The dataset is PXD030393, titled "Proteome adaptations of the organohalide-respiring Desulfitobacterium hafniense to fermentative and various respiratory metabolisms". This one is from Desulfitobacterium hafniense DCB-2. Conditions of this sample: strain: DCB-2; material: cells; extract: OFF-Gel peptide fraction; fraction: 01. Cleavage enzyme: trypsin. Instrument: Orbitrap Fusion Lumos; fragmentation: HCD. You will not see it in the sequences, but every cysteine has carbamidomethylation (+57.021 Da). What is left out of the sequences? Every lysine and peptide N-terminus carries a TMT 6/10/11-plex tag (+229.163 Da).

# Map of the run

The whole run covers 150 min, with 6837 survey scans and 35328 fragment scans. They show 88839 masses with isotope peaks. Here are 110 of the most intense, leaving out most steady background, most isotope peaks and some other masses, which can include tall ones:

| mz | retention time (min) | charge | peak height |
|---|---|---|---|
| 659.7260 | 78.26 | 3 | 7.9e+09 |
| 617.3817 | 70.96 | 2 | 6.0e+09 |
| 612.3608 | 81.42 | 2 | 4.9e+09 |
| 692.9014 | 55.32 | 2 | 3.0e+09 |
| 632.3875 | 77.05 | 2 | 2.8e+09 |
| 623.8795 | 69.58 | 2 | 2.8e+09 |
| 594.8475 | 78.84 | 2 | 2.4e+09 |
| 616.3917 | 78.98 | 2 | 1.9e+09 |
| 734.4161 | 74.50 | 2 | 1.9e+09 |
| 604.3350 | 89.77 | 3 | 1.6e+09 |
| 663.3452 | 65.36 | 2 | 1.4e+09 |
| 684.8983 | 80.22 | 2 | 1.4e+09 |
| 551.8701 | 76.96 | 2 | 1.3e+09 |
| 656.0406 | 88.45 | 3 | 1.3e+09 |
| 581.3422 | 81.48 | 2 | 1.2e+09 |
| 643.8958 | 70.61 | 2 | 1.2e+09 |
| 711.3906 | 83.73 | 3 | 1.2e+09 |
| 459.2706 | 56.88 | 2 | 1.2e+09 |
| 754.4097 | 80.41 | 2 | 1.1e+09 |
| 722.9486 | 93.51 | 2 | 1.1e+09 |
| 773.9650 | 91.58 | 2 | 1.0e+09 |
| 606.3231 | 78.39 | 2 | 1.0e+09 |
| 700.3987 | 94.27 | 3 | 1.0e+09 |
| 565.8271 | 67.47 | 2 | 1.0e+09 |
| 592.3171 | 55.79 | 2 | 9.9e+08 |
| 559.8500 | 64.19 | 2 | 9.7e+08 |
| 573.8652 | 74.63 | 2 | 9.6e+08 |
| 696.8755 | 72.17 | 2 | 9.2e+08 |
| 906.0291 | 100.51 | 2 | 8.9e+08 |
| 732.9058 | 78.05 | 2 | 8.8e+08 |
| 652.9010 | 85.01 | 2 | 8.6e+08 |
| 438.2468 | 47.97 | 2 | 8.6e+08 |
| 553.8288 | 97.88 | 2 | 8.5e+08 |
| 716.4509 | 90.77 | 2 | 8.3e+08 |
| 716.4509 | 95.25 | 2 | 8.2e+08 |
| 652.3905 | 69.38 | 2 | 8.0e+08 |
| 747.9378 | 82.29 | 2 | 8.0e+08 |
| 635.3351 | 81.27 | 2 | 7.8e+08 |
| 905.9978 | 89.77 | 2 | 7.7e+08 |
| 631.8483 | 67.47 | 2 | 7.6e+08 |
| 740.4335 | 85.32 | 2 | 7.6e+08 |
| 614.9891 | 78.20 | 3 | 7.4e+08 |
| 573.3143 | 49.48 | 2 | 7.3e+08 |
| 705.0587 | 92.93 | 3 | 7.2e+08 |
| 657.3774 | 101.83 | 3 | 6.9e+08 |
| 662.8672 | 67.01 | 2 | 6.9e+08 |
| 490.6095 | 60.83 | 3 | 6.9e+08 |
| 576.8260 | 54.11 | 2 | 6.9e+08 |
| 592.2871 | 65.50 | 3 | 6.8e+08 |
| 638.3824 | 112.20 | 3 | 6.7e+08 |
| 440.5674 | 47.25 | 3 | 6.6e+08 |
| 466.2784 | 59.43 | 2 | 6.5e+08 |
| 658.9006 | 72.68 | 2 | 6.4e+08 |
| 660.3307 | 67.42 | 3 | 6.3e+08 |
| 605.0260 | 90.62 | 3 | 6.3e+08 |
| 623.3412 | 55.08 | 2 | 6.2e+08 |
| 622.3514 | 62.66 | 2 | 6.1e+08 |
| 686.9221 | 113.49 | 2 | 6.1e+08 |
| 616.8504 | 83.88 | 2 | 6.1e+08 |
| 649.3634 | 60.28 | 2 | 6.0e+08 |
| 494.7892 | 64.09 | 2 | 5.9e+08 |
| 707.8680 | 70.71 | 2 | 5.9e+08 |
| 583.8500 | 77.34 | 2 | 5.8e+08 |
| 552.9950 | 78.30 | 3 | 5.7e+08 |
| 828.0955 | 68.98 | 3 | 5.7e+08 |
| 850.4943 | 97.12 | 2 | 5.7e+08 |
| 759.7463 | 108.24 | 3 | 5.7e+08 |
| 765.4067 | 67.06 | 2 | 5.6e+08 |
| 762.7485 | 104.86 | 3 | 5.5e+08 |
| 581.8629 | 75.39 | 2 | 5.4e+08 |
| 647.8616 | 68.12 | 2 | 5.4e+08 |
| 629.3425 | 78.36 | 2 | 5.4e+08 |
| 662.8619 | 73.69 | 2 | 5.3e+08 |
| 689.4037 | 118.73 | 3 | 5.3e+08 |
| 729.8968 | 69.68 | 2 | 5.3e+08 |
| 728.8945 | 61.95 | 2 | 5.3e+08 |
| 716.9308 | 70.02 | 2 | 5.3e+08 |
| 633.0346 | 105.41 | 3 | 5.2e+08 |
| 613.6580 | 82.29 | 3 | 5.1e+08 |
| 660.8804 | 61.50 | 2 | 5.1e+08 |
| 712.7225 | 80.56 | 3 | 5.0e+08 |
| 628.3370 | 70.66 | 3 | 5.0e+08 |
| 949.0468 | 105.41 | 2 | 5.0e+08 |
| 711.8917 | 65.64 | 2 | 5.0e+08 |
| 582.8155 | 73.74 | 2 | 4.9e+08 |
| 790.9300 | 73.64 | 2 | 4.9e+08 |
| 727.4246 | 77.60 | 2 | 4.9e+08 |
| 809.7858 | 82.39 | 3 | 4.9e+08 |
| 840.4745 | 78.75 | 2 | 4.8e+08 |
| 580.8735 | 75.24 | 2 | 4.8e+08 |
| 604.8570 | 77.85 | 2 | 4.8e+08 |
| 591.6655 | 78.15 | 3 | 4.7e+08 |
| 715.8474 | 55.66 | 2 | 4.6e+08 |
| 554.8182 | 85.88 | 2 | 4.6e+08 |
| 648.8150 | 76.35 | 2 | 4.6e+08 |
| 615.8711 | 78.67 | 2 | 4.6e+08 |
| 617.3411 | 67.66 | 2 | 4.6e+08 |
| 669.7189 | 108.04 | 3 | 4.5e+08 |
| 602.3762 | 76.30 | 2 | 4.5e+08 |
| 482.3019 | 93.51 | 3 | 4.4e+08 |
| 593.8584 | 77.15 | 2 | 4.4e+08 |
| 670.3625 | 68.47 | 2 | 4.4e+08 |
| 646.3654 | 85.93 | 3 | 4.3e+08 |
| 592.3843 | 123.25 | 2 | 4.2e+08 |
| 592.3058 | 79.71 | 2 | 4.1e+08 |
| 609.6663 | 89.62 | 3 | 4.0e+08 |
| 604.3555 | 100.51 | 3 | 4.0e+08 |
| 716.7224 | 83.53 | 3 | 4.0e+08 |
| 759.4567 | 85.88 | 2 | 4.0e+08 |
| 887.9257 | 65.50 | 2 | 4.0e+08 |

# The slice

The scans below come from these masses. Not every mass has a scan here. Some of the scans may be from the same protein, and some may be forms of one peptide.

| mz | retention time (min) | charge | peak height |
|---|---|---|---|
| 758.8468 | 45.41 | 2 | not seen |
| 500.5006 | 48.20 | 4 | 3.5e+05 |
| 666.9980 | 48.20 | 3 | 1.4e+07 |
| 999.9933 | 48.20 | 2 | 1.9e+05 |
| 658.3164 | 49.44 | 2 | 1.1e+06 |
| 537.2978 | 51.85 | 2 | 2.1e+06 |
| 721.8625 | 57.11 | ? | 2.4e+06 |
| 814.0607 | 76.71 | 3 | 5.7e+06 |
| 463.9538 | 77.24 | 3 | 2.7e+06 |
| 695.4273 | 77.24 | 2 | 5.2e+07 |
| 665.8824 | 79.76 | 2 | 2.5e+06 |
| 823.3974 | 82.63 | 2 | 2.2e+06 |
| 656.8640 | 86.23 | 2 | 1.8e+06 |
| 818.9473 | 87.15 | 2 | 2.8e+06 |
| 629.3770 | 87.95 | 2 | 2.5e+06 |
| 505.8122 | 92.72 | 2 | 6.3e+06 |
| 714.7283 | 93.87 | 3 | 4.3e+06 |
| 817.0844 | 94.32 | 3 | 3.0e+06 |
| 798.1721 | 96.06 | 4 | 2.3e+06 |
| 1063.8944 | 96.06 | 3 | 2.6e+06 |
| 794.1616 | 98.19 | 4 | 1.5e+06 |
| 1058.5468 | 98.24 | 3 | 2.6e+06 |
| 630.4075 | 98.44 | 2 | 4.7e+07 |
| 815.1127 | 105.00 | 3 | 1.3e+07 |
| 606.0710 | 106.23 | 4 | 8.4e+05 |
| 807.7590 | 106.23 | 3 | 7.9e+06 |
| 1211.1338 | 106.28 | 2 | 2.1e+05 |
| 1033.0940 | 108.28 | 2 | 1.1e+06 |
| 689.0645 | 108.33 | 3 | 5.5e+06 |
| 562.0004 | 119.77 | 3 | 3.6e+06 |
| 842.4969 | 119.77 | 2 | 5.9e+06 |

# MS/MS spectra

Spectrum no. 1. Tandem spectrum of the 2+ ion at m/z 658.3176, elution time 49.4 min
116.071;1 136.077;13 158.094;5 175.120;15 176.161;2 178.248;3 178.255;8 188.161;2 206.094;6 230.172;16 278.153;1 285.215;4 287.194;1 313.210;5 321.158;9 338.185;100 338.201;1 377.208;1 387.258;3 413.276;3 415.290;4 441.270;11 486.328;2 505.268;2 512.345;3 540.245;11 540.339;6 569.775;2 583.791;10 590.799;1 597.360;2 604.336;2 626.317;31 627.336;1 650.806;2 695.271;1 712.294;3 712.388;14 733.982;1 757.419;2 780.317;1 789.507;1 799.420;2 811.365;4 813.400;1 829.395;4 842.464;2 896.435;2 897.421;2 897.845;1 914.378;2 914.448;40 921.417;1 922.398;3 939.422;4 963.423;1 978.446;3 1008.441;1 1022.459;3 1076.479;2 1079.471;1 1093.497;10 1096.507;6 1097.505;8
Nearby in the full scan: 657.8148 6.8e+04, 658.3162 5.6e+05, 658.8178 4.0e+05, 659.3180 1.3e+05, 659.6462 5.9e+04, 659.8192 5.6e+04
Candidates:
1) M[Oxidation]QVGDSDYR (prob. 0.99)
Protein: Uncharacterized protein (Dhaf_0628, B8FV48)
Assignments:
338.185	y2
914.448	b7-CH4SO
626.317	parent-CH4SO++
230.172	whole tag
175.120	y1
712.388	b5-CH4SO
136.077	imm. Y
540.245	y4
441.270	b2-CH4SO
321.158	y2-NH3
540.339	b3-CH4SO
158.094	y1-NH3
939.422	y8
811.365	y7
712.294	y6
978.446	b7
922.398	y8-NH3
505.268	b2
799.420	b6-CH4SO
604.336	b3
597.360	b4-CH4SO
695.271	y6-NH3
377.208	b1
921.417	y8-H2O

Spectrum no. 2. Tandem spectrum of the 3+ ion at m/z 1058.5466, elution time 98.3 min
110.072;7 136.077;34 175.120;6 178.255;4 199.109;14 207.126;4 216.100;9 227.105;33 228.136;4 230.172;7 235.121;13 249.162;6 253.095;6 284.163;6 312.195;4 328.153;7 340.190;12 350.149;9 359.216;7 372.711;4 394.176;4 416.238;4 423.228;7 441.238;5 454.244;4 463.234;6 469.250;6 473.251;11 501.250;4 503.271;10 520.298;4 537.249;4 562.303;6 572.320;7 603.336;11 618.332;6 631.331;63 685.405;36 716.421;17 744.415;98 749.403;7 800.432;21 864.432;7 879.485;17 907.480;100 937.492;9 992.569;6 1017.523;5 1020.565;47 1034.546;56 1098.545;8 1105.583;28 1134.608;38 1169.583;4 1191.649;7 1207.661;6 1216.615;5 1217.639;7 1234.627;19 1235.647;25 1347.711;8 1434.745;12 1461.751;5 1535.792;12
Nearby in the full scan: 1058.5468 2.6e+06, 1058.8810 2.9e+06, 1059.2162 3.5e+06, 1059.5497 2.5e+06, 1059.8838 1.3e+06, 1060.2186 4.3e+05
Candidates:
1) EGSQLYINTPEITSLEAPHDLVSQM[Oxidation]R (prob. 0.99)
Protein: UDP-N-acetylglucosamine 1-carboxyvinyltransferase (murA, B8FZ31)
Assignments:
907.480	b6
744.415	b5
631.331	b4
1034.546	y9-CH4SO
1020.565	b7
1134.608	b8
685.405	y6-CH4SO
136.077	imm. Y
227.105	PE internal
1105.583	y10-CH4SO
1235.647	b9
800.432	y7-CH4SO
1234.627	y11-CH4SO
879.485	a6
716.421	a5
199.109	TP internal
235.121	PH internal
1535.792	y14-CH4SO
1434.745	y13-CH4SO
340.190	PEI internal
603.336	a4
473.251	y4-CH4SO
503.271	b3
216.100	SQ internal
937.492	y8-CH4SO
350.149	PHD internal
1098.545	y9
1347.711	y12-CH4SO
1217.639	b9-H2O
230.172	whole tag
749.403	y6
572.320	y5-CH4SO
359.216	b1
864.432	y7
328.153	TPE internal
110.072	imm. H
992.569	a7
175.120	y1
1207.661	a9
253.095	HD internal
469.250	y8-CH4SO++
562.303	PHDLV internal
463.234	PHDL internal
441.238	TPEI internal
1461.751	b11
228.136	IN internal
207.126	PH-CO internal
537.249	y4
1169.583	y10
416.238	b2
501.250	y8++

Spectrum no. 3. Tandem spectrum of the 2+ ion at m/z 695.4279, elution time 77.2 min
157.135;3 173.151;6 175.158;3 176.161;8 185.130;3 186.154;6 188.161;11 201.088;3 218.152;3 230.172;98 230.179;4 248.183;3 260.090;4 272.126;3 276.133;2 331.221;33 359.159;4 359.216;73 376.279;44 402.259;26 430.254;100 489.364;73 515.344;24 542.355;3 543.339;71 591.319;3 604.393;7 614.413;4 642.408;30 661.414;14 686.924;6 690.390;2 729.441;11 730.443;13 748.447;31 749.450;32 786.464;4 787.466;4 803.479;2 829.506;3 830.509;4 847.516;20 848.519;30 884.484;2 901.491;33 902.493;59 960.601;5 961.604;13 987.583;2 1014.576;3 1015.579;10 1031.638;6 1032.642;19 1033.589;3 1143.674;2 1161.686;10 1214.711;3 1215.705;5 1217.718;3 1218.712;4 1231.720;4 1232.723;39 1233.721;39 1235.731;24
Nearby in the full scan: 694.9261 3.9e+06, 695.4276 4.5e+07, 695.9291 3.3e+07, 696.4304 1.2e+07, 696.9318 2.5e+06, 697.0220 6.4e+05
Candidates:
1) EAIVSGDIK (prob. 0.99)
Protein: Transcriptional regulator, GntR family (Dhaf_2044, B8FRU3)
Assignments:
430.254	b2
230.172	whole tag
359.216	b1
489.364	y2
543.339	b3
376.279	y1
331.221	a1
901.491	b7
748.447	y5
642.408	b4
402.259	a2
515.344	a3
847.516	y6
661.414	y4
730.443	y5-H2O
729.441	b5
604.393	y3
1031.638	y8
960.601	y7
614.413	a4
260.090	SGD internal
359.159	VSGD internal
786.464	b6
157.135	AI-CO internal
1014.576	b8
829.506	y6-H2O
185.130	AI internal

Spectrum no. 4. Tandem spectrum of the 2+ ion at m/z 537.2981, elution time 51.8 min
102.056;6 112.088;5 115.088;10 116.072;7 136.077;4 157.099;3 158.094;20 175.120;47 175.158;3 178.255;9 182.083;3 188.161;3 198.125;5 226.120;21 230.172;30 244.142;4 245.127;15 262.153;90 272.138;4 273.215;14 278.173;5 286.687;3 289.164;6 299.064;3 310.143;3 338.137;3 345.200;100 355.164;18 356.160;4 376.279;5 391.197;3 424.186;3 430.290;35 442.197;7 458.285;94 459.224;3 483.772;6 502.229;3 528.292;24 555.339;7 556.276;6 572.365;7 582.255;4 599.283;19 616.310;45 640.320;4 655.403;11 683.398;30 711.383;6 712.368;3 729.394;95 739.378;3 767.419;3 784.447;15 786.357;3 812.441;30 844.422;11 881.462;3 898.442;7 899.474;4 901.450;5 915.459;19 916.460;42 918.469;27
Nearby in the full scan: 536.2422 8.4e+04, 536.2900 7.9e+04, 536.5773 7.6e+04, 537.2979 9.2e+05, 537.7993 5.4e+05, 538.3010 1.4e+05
Candidates:
1) DIPQESR (prob. 0.99)
Protein: Metal dependent phosphohydrolase (Dhaf_0459, B8G203)
Assignments:
345.200	b1
729.394	y6
458.285	b2
262.153	y2
175.120	y1
616.310	y5
430.290	a2
812.441	b5
230.172	whole tag
683.398	b4
528.292	parent-H2O++
226.120	PQ internal
158.094	y1-NH3
599.283	y5-NH3
355.164	PQE internal
784.447	a5
245.127	y2-NH3
655.403	a4
555.339	b3
442.197	PQES internal
102.056	imm. E
711.383	y6-H2O
198.125	PQ-CO internal
112.088	imm. R-NH3
244.142	y2-H2O
899.474	b6
391.197	y3
712.368	y6-NH3
502.229	y4-NH3
881.462	b6-H2O

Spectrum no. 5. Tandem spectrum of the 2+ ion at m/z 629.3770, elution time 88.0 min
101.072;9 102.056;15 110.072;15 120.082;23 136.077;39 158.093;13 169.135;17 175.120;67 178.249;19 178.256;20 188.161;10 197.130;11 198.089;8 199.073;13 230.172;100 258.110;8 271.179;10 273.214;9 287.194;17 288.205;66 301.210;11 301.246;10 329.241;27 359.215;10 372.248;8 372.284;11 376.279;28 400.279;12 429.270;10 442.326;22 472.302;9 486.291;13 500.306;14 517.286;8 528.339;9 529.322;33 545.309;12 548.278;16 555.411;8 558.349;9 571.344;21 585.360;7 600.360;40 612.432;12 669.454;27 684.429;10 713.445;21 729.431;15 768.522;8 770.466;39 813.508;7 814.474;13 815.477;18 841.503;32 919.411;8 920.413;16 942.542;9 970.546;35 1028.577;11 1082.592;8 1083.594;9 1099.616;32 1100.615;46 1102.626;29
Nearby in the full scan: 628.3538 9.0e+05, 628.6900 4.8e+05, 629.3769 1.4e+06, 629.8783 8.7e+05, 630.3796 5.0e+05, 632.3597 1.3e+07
Candidates:
1) GLEALGAEIR (prob. 0.99)
Protein: UDP-N-acetylglucosamine 1-carboxyvinyltransferase (murA, B8FZ31)
Assignments:
230.172	whole tag
175.120	y1
288.205	y2
600.360	b4
770.466	b6
970.546	b8
529.322	b3
841.503	b7
713.445	b5
287.194	b1
729.431	y7
102.056	imm. E
158.093	y1-NH3
400.279	b2
545.309	y5
372.284	a2
271.179	y2-NH3
258.110	GAE internal
813.508	a7

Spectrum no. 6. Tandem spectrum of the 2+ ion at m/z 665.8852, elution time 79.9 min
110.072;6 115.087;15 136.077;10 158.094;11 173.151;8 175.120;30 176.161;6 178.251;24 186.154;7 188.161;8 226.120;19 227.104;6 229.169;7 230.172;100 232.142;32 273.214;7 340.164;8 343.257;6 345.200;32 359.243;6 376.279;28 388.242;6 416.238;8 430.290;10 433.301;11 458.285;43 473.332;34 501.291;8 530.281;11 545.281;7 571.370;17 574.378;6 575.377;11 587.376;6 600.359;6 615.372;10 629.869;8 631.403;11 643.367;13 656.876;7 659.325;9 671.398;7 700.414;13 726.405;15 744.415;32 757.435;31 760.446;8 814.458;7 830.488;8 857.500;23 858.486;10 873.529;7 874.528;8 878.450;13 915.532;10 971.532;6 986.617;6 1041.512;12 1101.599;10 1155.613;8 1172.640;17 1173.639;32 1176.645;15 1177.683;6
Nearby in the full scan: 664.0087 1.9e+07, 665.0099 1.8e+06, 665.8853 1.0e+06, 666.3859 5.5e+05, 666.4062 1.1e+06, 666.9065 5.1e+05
Candidates:
1) GEGGLTIIEGR (prob. 0.99)
Protein: DNA mismatch repair protein MutS (mutS, Q24X61)
Assignments:
230.172	whole tag
744.415	b6
232.142	y2
175.120	y1
857.500	b7
726.405	b6-H2O
643.367	b5
158.094	y1-NH3
530.281	b4
915.532	y9
615.372	a5
416.238	b2
656.876	parent-H2O++
388.242	a2
Looks chimeric with: LDIADAQK [z=2] - y1 376.279, b2 458.285, b3 571.370, y3 575.377, b5 757.435, y6 874.528

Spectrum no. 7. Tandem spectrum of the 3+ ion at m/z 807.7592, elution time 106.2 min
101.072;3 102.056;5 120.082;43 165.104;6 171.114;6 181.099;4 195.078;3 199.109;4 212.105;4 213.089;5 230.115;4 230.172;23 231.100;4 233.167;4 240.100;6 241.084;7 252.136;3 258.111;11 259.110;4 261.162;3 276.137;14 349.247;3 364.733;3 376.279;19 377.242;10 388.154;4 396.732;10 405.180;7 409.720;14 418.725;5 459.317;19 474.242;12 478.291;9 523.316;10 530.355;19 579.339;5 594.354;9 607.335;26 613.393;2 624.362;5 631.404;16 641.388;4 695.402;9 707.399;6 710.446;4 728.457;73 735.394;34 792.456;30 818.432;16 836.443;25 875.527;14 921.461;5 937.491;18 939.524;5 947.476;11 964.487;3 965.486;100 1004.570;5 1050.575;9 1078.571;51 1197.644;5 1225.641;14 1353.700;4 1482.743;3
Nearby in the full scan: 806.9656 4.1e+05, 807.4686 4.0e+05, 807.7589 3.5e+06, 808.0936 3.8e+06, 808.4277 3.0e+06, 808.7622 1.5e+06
Candidates:
1) FTEQTELFQEFPTAM[Oxidation]K (prob. 0.99)
Protein: a variant or close relative of DNA mismatch repair protein MutS (mutS, Q24X61)
Assignments:
965.486	b6
728.457	y5-CH4SO
1078.571	b7
120.082	imm. F
735.394	b4
792.456	y5
607.335	b3
836.443	b5
230.172	whole tag
376.279	y1
530.355	y3-CH4SO
459.317	y2-CH4SO
937.491	a6
631.404	y4-CH4SO
818.432	b5-H2O
276.137	FQ internal
1225.641	b8
875.527	y6-CH4SO
258.111	EQ internal
947.476	b6-H2O
523.316	y2
396.732	y5++
377.242	b1
594.354	y3
478.291	b2
1050.575	a7
695.402	y4
405.180	FQE internal
240.100	EQ-H2O internal
171.114	PT-CO internal
707.399	a4
1004.570	y7-CH4SO
213.089	TE-H2O internal
102.056	imm. E
1197.644	a8
579.339	a3
939.524	y6
233.167	LF-CO internal
212.105	QT-H2O internal
181.099	PT-H2O internal
231.100	TE internal
199.109	PT internal
230.115	QT internal
1353.700	b9
101.072	imm. Q
364.733	y5-CH4SO++
261.162	LF internal
1482.743	b10
349.247	a1

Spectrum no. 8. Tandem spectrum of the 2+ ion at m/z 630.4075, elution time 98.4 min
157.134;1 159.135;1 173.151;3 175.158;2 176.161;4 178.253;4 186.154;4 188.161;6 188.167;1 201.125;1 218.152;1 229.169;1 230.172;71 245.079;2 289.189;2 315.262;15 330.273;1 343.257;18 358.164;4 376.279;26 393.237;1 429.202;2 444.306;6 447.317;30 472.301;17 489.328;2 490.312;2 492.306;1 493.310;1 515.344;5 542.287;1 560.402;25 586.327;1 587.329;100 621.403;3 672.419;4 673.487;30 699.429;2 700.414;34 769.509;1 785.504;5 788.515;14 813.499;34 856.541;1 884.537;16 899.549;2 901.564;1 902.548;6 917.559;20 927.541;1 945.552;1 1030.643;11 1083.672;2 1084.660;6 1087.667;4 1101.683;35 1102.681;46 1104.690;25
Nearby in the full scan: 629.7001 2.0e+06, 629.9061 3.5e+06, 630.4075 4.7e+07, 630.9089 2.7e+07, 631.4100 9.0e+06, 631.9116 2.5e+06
Candidates:
1) LEDILAK (prob. 0.99)
Protein: Transcriptional regulator, GntR family (Dhaf_2044, B8FRU3)
Assignments:
587.329	b3
230.172	whole tag
700.414	b4
813.499	b5
673.487	y4
447.317	y2
376.279	y1
560.402	y3
917.559	y6
343.257	b1
472.301	b2
884.537	b6
315.262	a1
788.515	y5
444.306	a2
785.504	a5
672.419	a4
358.164	EDI internal
621.403	parent-H2O++
245.079	ED internal
899.549	y6-H2O
856.541	a6

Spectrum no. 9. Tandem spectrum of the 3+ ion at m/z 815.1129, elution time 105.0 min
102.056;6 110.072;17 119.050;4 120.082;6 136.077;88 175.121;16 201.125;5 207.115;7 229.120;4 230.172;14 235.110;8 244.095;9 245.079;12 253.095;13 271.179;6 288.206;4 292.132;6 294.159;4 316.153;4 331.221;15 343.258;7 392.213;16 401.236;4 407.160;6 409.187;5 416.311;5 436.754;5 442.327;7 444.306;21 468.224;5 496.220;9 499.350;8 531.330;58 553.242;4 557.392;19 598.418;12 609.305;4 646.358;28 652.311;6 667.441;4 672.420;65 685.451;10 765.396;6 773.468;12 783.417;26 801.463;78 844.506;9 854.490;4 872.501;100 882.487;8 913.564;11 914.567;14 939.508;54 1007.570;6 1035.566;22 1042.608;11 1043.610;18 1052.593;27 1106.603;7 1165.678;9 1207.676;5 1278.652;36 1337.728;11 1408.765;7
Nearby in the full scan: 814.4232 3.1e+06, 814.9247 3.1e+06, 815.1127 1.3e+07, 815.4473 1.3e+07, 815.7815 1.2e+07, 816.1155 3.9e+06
Candidates:
1) TILDEAYAGDIIGVHDSGVLR (prob. 0.99)
Protein: Peptide chain release factor 3 (prfC, B8G1M0)
Assignments:
872.501	b6
136.077	imm. Y
801.463	b5
672.420	b4
531.330	y5
939.508	y9
1278.652	b10
646.358	y6
1052.593	y10
783.417	y7
1035.566	b7
444.306	b2
557.392	b3
110.072	imm. H
392.213	y7++
175.121	y1
331.221	b1
230.172	whole tag
253.095	HD internal
245.079	DE internal
773.468	a5
1337.728	y13
1165.678	y11
844.506	a6
244.095	AGD internal
235.110	AY internal
882.487	y8
1106.603	b8
207.115	AY-CO internal
1408.765	y14
1007.570	a7
407.160	YAGD internal
271.179	y2-NH3
102.056	imm. E
292.132	YAG internal
416.311	a2
201.125	LD-CO internal
409.187	GVHD internal
294.159	GVH internal
229.120	LD internal
854.490	b6-H2O
288.206	y2

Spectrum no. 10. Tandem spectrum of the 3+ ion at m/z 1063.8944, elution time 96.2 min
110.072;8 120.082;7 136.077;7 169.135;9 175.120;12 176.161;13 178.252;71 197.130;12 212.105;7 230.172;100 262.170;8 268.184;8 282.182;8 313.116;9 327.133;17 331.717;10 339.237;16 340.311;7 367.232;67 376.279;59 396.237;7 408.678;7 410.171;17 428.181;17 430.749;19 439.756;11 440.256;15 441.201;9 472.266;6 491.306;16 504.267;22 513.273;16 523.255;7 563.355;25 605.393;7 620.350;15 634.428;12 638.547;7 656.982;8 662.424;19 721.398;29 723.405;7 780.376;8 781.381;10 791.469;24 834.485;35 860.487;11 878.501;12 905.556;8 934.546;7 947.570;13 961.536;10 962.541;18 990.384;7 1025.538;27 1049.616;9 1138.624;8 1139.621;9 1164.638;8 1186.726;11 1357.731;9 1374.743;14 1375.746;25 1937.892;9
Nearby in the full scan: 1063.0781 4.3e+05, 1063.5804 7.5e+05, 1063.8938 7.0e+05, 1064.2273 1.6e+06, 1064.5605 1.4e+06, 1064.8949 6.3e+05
Candidates:
1) HPVVESM[Oxidation]LQDTSFVPNDTILTEDK (prob. 0.99)
Protein: DNA mismatch repair protein MutS (mutS, Q24X61)
Assignments:
230.172	whole tag
367.232	b1
376.279	y1
834.485	y5
721.398	y4
1025.538	b7
563.355	b3
791.469	b5
504.267	b7-H2O++
662.424	b4
430.749	b6-H2O++
327.133	PND internal
428.181	PNDT internal
513.273	b7++
339.237	a1
491.306	y2
620.350	y3
1374.743	y10
947.570	y6
878.501	b6
197.130	PV internal
634.428	a4
860.487	b6-H2O
439.756	b6++
961.536	b7-CH4SO
331.717	b4++
169.135	PV-CO internal
1139.621	b8 isotope
1138.624	b8
282.182	b3++
110.072	imm. H
120.082	imm. F
396.237	b5++
212.105	PN internal

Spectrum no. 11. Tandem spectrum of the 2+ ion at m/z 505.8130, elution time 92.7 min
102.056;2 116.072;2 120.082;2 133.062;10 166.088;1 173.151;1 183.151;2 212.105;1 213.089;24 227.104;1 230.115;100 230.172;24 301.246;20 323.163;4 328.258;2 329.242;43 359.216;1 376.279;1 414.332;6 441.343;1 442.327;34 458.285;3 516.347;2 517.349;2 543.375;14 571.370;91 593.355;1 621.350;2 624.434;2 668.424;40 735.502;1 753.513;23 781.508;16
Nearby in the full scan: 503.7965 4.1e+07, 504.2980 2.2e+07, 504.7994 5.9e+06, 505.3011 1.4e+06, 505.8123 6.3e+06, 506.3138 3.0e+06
Candidates:
1) VLEPLPN (prob. 0.99)
Protein: Translation initiation factor IF-1 (infA, Q250K9)
Assignments:
230.115	y2
571.370	b3
329.242	b1
668.424	b4
442.327	b2
230.172	whole tag
213.089	y2-NH3
753.513	a5
301.246	a1
781.508	b5
543.375	a3
133.062	y1
414.332	a2
102.056	imm. E
212.105	y2-H2O
227.104	EP internal

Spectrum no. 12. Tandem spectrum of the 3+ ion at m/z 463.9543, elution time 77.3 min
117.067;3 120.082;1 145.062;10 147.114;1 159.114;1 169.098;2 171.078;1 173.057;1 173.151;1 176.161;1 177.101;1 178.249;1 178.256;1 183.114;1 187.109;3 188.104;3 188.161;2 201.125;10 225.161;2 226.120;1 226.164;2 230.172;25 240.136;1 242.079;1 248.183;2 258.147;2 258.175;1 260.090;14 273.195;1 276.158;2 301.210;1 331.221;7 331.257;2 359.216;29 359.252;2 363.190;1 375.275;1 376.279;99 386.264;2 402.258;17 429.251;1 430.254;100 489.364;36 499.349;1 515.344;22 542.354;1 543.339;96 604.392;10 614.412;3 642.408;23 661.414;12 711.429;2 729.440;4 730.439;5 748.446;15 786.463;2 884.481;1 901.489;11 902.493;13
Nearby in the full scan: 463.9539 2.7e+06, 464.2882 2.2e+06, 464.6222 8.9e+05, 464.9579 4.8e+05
The same neutral mass as scan 3, at another charge and at about the same time. Shared peaks include that scan's b5, b6, b7, y1, y2, y3, y4 and y5.
Candidates:
1) EAIVSGDIK (prob. 0.99)
Protein: Transcriptional regulator, GntR family (Dhaf_2044, B8FRU3)
Assignments:
430.254	b2
376.279	y1
543.339	b3
489.364	y2
359.216	b1
230.172	whole tag
642.408	b4
515.344	a3
402.258	a2
748.446	y5
260.090	SGD internal
661.414	y4
901.489	b7
604.392	y3
145.062	SG internal
331.221	a1
730.439	y5-H2O
729.440	b5
614.412	a4
117.067	SG-CO internal
187.109	VS internal
169.098	VS-H2O internal
359.252	y1-NH3
786.463	b6
711.429	b5-H2O
159.114	VS-CO internal
173.057	GD internal
242.079	SGD-H2O internal

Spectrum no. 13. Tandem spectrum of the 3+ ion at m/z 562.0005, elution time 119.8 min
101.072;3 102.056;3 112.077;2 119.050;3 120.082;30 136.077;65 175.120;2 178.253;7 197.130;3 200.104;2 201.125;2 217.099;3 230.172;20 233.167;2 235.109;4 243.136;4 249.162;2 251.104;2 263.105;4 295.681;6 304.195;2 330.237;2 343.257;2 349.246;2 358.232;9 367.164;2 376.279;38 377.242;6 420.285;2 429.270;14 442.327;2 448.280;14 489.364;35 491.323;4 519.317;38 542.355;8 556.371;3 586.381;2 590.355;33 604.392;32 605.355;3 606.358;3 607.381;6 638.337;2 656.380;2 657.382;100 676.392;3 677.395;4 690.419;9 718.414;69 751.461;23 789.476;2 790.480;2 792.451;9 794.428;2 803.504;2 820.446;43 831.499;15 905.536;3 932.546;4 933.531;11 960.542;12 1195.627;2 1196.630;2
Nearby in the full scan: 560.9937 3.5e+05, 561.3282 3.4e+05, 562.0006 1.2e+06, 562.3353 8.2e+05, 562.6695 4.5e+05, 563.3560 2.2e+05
Candidates:
1) QALDYLFDLK (prob. 0.99)
Protein: DNA mismatch repair protein MutS (mutS, Q24X61)
Assignments:
657.382	b4
136.077	imm. Y
820.446	b5
376.279	y1
489.364	y2
604.392	y3
120.082	imm. F
751.461	y4
230.172	whole tag
429.270	b2
933.531	b6
792.451	a5
358.232	b1
542.355	b3
263.105	FD internal
235.109	FD-CO internal
905.536	a6
101.072	imm. Q
1196.630	b8 isotope
1195.627	b8
586.381	y3-H2O
330.237	a1

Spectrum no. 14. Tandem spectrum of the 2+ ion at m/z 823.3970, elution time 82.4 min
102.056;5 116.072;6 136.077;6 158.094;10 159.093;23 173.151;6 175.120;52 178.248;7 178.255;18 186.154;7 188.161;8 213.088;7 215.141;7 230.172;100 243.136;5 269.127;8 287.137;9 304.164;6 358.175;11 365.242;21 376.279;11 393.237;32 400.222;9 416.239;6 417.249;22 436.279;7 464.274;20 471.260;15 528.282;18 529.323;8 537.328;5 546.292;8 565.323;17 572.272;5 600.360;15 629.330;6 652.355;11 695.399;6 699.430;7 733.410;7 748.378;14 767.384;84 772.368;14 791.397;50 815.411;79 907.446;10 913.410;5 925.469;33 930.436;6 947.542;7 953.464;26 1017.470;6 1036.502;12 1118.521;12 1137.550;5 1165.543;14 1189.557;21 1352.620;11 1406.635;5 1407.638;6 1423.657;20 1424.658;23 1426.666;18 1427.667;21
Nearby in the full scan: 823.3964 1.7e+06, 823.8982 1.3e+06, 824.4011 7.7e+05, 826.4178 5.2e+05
Candidates:
1) YATSDWM[Oxidation]ELER (prob. 0.99)
Protein: Peptide chain release factor 3 (prfC, B8G1M0)
Assignments:
230.172	whole tag
767.384	b5
815.411	y6-CH4SO
175.120	y1
791.397	parent-CH4SO++
925.469	a6
393.237	b1
953.464	b6
159.093	imm. W
417.249	y3
365.242	a1
1189.557	y10-CH4SO
464.274	b2
528.282	y4-H2O
565.323	b3
1165.543	b8-CH4SO
1036.502	b7-CH4SO
1118.521	y9-CH4SO
652.355	b4
158.094	y1-NH3
400.222	y3-NH3
287.137	y2-NH3
546.292	y4
436.279	a2
930.436	y7-CH4SO
304.164	y2
629.330	y5-CH4SO
1017.470	y8-CH4SO
136.077	imm. Y
537.328	a3
102.056	imm. E

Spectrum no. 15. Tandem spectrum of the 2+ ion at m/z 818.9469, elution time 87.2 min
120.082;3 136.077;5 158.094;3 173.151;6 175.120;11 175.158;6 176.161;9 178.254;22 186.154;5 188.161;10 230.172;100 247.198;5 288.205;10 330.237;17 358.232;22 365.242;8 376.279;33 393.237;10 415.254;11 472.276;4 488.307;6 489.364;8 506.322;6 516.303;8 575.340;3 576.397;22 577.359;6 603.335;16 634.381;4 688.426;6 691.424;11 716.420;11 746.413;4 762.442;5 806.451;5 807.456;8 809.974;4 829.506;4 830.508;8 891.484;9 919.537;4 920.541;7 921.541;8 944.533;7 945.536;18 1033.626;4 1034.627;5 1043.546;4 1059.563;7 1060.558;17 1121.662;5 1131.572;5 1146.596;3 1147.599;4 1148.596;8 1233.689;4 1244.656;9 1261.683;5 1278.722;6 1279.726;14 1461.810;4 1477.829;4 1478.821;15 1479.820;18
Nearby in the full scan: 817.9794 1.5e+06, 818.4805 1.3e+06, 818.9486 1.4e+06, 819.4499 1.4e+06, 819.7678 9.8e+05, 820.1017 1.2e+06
Candidates:
1) YLAGQEISEELR (prob. 0.99)
Protein: Aldo/keto reductase (Dhaf_3563, B8FQC0)
Assignments:
230.172	whole tag
175.120	y1
393.237	b1
288.205	y2
891.484	b6
1244.656	y11
365.242	a1
506.322	b2
577.359	b3
488.307	b2-H2O
762.442	b5
1131.572	y10
136.077	imm. Y
746.413	y6
634.381	b4
158.094	y1-NH3
Looks chimeric with: QGTSLLDDSLK [z=2] - y1 376.279, b2 415.254, y2 489.364, b3 516.303, y3 576.397, b4 603.335, y4 691.424, b5 716.420, y5 806.451, b6 829.506, y6 919.537, b7 944.533, b8 1059.563, b9 1146.596

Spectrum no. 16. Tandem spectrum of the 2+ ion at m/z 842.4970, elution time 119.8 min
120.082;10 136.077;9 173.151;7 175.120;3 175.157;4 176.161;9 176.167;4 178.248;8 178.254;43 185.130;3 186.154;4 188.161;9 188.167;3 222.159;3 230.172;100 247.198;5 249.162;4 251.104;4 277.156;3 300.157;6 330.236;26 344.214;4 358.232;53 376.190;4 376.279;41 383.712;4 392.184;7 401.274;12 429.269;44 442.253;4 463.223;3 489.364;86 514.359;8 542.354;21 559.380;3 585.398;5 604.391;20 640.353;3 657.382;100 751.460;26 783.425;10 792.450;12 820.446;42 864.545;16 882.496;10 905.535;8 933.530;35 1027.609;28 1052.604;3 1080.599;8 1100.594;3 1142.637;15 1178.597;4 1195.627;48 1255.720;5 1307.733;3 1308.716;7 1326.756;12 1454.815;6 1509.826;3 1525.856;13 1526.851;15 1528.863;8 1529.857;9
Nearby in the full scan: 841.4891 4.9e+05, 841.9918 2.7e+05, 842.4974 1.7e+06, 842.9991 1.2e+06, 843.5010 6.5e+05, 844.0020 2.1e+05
Same neutral mass as scan 13, at another charge and at about the same time. The peaks in common include scan 13's b4, b5, b6, b8, y1, y2, y3 and y4.
Candidates:
1) QALDYLFDLK (prob. 0.99)
Protein: DNA mismatch repair protein MutS (mutS, Q24X61)
Assignments:
230.172	whole tag
657.382	b4
489.364	y2
358.232	b1
1195.627	b8
429.269	b2
820.446	b5
376.279	y1
933.530	b6
1027.609	y6
330.236	a1
751.460	y4
542.354	b3
604.391	y3
864.545	y5
1142.637	y7
1326.756	y9
401.274	a2
792.450	a5
120.082	imm. F
136.077	imm. Y
905.535	a6
514.359	a3
1080.599	b7
392.184	LDY internal
1308.716	b9
300.157	ALD internal
1255.720	y8
249.162	YL-CO internal
376.190	LFD internal
1178.597	b8-NH3
463.223	ALDY internal
640.353	b4-NH3
185.130	AL internal
277.156	YL internal
1052.604	a7

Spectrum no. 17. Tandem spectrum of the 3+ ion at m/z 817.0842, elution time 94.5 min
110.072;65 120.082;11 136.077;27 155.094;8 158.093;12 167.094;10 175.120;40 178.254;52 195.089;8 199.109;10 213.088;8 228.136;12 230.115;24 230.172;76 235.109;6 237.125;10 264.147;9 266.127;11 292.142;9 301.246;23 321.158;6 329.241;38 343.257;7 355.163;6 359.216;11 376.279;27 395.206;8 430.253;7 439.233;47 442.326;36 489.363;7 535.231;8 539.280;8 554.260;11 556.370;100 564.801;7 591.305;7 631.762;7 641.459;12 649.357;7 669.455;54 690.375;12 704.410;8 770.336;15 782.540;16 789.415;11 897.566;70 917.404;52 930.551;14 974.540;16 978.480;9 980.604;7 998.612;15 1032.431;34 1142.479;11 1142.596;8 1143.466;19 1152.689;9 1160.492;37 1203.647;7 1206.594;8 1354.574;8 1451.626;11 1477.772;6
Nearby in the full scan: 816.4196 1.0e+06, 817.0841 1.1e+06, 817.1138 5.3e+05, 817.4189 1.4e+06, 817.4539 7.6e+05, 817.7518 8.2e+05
Candidates:
1) VINILDTPGHQDFSEDTYR (prob. 0.99)
Protein: Peptide chain release factor 3 (prfC, B8G1M0)
Assignments:
556.370	b3
230.172	whole tag
897.566	b6
110.072	imm. H
669.455	b4
917.404	y7
439.233	y3
175.120	y1
329.241	b1
1160.492	y9
442.326	b2
1032.431	y8
136.077	imm. Y
301.246	a1
1143.466	y9-NH3
782.540	b5
998.612	b7
770.336	y6
228.136	IN internal
641.459	a4
158.093	y1-NH3
120.082	imm. F
1451.626	y12
1142.479	y9-H2O
266.127	HQ internal
554.260	y4
167.094	GH-CO internal
199.109	TP internal
292.142	PGH internal
1152.689	b9
1354.574	y11
195.089	GH internal
535.231	PGHQD internal
980.604	b7-H2O
321.158	y2-NH3
235.109	FS internal

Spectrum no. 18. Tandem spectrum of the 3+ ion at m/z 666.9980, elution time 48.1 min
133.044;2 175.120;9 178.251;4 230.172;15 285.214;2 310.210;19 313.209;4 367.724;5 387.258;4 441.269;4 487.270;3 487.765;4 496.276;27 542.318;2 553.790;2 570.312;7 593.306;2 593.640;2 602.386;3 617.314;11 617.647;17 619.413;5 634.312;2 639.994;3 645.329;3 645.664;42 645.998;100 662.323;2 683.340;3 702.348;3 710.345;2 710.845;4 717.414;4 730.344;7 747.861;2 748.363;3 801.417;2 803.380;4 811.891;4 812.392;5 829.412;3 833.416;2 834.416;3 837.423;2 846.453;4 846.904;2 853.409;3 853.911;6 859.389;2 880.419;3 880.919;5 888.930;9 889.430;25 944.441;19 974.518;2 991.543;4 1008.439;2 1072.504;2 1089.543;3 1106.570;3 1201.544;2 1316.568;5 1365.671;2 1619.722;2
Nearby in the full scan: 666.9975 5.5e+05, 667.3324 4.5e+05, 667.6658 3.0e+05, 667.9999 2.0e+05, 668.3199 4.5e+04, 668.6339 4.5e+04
Candidates:
1) M[Oxidation]QECVDQEDSKR (prob. 0.99)
Protein: Transcriptional regulator, GntR family (Dhaf_2044, B8FRU3)
Assignments:
645.664	parent-CH4SO+++
496.276	y6++
944.441	b6-CH4SO
310.210	y3++
230.172	whole tag
175.120	y1
730.344	b4-CH4SO
570.312	b3-CH4SO
1316.568	b9-CH4SO
367.724	y4++
619.413	y3
812.392	y11++ isotope
487.765	y6-NH3++
811.891	y11++
441.269	b2-CH4SO
803.380	y11-NH3++
991.543	y6
846.453	y5-NH3
717.414	y4-NH3
487.270	y6-H2O++
1106.570	y7
602.386	y3-NH3
829.412	b5-CH4SO
683.340	y9++
1089.543	y7-NH3
748.363	y10++ isotope
747.861	y10++
133.044	imm. C(cam)
634.312	b3
1008.439	b6
974.518	y6-NH3
1201.544	b8-CH4SO
1365.671	y9
1072.504	b7-CH4SO
553.790	y7++

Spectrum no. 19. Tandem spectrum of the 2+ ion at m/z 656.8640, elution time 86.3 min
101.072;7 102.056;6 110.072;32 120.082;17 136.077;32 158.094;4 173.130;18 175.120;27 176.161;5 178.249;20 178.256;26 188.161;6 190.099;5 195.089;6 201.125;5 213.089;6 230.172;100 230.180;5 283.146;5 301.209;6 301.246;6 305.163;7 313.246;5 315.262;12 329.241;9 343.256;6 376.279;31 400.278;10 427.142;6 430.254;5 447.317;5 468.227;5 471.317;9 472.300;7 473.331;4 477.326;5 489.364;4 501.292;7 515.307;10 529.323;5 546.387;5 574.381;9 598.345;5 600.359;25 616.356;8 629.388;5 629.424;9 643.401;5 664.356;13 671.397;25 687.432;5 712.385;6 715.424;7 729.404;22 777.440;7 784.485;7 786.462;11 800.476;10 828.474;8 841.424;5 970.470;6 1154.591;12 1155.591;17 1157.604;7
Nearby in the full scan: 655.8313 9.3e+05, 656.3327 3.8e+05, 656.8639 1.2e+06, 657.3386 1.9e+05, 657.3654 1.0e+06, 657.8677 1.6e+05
Candidates:
1) IEEAGVYFR (prob. 0.99)
Protein: UDP-N-acetylglucosamine 1-carboxyvinyltransferase (murA, B8FZ31)
Assignments:
230.172	whole tag
136.077	imm. Y
175.120	y1
729.404	b5
120.082	imm. F
315.262	a1
800.476	a6
828.474	b6
305.163	y2-NH3
472.300	b2
102.056	imm. E
343.256	b1
970.470	y8
712.385	y6
468.227	y3-NH3
841.424	y7
158.094	y1-NH3

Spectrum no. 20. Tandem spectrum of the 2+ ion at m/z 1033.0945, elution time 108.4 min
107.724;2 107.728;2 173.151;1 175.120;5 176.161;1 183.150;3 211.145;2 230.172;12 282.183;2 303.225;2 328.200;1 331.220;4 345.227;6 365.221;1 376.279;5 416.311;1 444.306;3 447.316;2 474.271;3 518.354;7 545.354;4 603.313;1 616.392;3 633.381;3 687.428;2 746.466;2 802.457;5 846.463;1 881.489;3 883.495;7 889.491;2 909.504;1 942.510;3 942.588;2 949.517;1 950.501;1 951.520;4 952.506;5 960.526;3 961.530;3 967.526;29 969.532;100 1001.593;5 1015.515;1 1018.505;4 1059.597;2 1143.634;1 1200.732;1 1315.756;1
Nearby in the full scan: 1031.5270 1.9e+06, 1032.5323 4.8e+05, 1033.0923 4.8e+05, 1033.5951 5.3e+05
Candidates:
1) TLTAADSAVM[Oxidation]LIDAAK (prob. 0.99)
Protein: Peptide chain release factor 3 (prfC, B8G1M0)
Assignments:
230.172	whole tag
518.354	y3
802.457	b6
376.279	y1
331.220	b1
545.354	b3
633.381	y4
444.306	b2
961.530	b8 isotope
960.526	b8
616.392	b4
942.510	b8-H2O
1059.597	b9
889.491	b7
447.316	y2
687.428	b5
942.588	y7-CH4SO
746.466	y5
303.225	a1
416.311	a2

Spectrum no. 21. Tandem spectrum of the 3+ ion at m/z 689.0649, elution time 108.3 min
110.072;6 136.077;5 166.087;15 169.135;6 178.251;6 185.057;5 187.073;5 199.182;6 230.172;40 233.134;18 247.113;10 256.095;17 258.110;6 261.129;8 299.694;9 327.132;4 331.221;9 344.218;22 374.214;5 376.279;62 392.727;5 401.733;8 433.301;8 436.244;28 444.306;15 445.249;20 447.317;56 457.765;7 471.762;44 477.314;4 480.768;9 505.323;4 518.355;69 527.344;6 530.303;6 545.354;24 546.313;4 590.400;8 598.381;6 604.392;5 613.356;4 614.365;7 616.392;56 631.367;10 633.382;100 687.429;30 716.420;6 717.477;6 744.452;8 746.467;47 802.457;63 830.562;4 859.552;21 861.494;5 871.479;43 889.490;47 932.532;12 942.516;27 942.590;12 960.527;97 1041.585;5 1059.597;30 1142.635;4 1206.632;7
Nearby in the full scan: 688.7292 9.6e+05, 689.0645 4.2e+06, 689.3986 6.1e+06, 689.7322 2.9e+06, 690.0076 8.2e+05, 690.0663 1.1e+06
Same neutral mass as scan 20, in a different charge state and at about the same time. Shared peaks include scan 20's b7, b8, b9, y1, y2, y3, y4 and y5.
Candidates:
1) TLTAADSAVM[Oxidation]LIDAAK (prob. 0.99)
Protein: Peptide chain release factor 3 (prfC, B8G1M0)
Assignments:
633.382	y4
960.527	b8
518.355	y3
802.457	b6
376.279	y1
447.317	y2
616.392	b4
889.490	b7
746.467	y5
871.479	b7-H2O
230.172	whole tag
687.429	b5
1059.597	b9
942.516	b8-H2O
545.354	b3
859.552	y6
233.134	M[Oxidation]L-CO internal
444.306	b2
942.590	y7-CH4SO
932.532	a8
247.113	VM[Oxidation] internal
331.221	b1
261.129	M[Oxidation]L internal
1206.632	b10
527.344	b3-H2O
258.110	AAD internal
598.381	b4-H2O
374.214	M[Oxidation]LI internal
187.073	AD internal
861.494	a7
1041.585	b9-H2O
1142.635	b10-CH4SO

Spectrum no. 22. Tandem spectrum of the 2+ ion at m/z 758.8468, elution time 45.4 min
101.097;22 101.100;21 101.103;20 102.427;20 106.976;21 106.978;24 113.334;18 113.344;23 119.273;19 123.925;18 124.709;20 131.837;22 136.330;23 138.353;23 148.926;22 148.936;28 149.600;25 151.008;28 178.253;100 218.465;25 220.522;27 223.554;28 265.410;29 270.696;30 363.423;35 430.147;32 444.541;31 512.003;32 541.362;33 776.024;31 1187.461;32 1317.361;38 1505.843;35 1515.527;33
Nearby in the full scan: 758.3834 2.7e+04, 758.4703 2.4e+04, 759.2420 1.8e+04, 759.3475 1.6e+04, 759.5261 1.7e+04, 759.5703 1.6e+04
Candidates: not identified

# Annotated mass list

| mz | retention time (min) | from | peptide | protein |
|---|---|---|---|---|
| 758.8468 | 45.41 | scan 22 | unlabelled | - |
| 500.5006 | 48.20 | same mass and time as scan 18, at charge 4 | M[Oxidation]QECVDQEDSKR | Transcriptional regulator, GntR family (B8FRU3) |
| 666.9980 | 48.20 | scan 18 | M[Oxidation]QECVDQEDSKR | Transcriptional regulator, GntR family (B8FRU3) |
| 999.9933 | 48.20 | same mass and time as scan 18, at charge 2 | M[Oxidation]QECVDQEDSKR | Transcriptional regulator, GntR family (B8FRU3) |
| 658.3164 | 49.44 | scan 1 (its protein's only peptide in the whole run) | M[Oxidation]QVGDSDYR | Uncharacterized protein (B8FV48) (rests on one peptide) |
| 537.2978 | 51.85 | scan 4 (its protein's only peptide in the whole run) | DIPQESR | Metal dependent phosphohydrolase (B8G203) (rests on one peptide) |
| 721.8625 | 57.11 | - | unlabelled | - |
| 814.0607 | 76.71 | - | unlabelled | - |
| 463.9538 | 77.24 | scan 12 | EAIVSGDIK | Transcriptional regulator, GntR family (B8FRU3) |
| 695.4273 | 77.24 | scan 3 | EAIVSGDIK | Transcriptional regulator, GntR family (B8FRU3) |
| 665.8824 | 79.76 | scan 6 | GEGGLTIIEGR | mutS |
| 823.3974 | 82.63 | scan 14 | YATSDWM[Oxidation]ELER | prfC |
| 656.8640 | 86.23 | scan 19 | IEEAGVYFR | murA |
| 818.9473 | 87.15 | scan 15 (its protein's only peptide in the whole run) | YLAGQEISEELR | Aldo/keto reductase (B8FQC0) (rests on one peptide) |
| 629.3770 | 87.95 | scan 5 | GLEALGAEIR | murA |
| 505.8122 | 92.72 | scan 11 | VLEPLPN | infA |
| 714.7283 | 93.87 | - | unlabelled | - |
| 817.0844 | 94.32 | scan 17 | VINILDTPGHQDFSEDTYR | prfC |
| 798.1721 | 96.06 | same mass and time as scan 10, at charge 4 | HPVVESM[Oxidation]LQDTSFVPNDTILTEDK | mutS |
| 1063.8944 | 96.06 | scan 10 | HPVVESM[Oxidation]LQDTSFVPNDTILTEDK | mutS |
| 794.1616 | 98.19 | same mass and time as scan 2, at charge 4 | EGSQLYINTPEITSLEAPHDLVSQM[Oxidation]R | murA |
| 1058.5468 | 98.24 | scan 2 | EGSQLYINTPEITSLEAPHDLVSQM[Oxidation]R | murA |
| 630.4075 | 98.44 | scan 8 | LEDILAK | Transcriptional regulator, GntR family (B8FRU3) |
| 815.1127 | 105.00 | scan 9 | TILDEAYAGDIIGVHDSGVLR | prfC |
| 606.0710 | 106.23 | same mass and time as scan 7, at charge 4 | FTEQTELFQEFPTAM[Oxidation]K | a variant or close relative of mutS |
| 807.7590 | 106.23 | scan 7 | FTEQTELFQEFPTAM[Oxidation]K | a variant or close relative of mutS |
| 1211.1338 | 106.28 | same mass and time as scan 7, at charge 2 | FTEQTELFQEFPTAM[Oxidation]K | a variant or close relative of mutS |
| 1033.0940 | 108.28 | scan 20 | TLTAADSAVM[Oxidation]LIDAAK | prfC |
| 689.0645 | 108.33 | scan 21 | TLTAADSAVM[Oxidation]LIDAAK | prfC |
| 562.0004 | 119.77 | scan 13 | QALDYLFDLK | mutS |
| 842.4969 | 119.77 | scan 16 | QALDYLFDLK | mutS |

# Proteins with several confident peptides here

- Scans 2, 5 and 19: 3 peptides of UDP-N-acetylglucosamine 1-carboxyvinyltransferase (murA, B8FZ31). These scans cover residues 67-92, 129-138 and 266-274 of its 416 residues.
- Scans 3, 8, 12 and 18: 3 peptides of Transcriptional regulator, GntR family (Dhaf_2044, B8FRU3). These scans cover residues 23-31 and 113-131 of its 221 residues.
- Scans 6, 7, 10, 13 and 16: 4 peptides of DNA mismatch repair protein MutS (mutS, Q24X61) or of its close relatives.
- Scans 9, 14, 17, 20 and 21: 4 peptides of Peptide chain release factor 3 (prfC, B8G1M0). These scans cover residues 53-63, 82-116 and 353-373 of its 529 residues.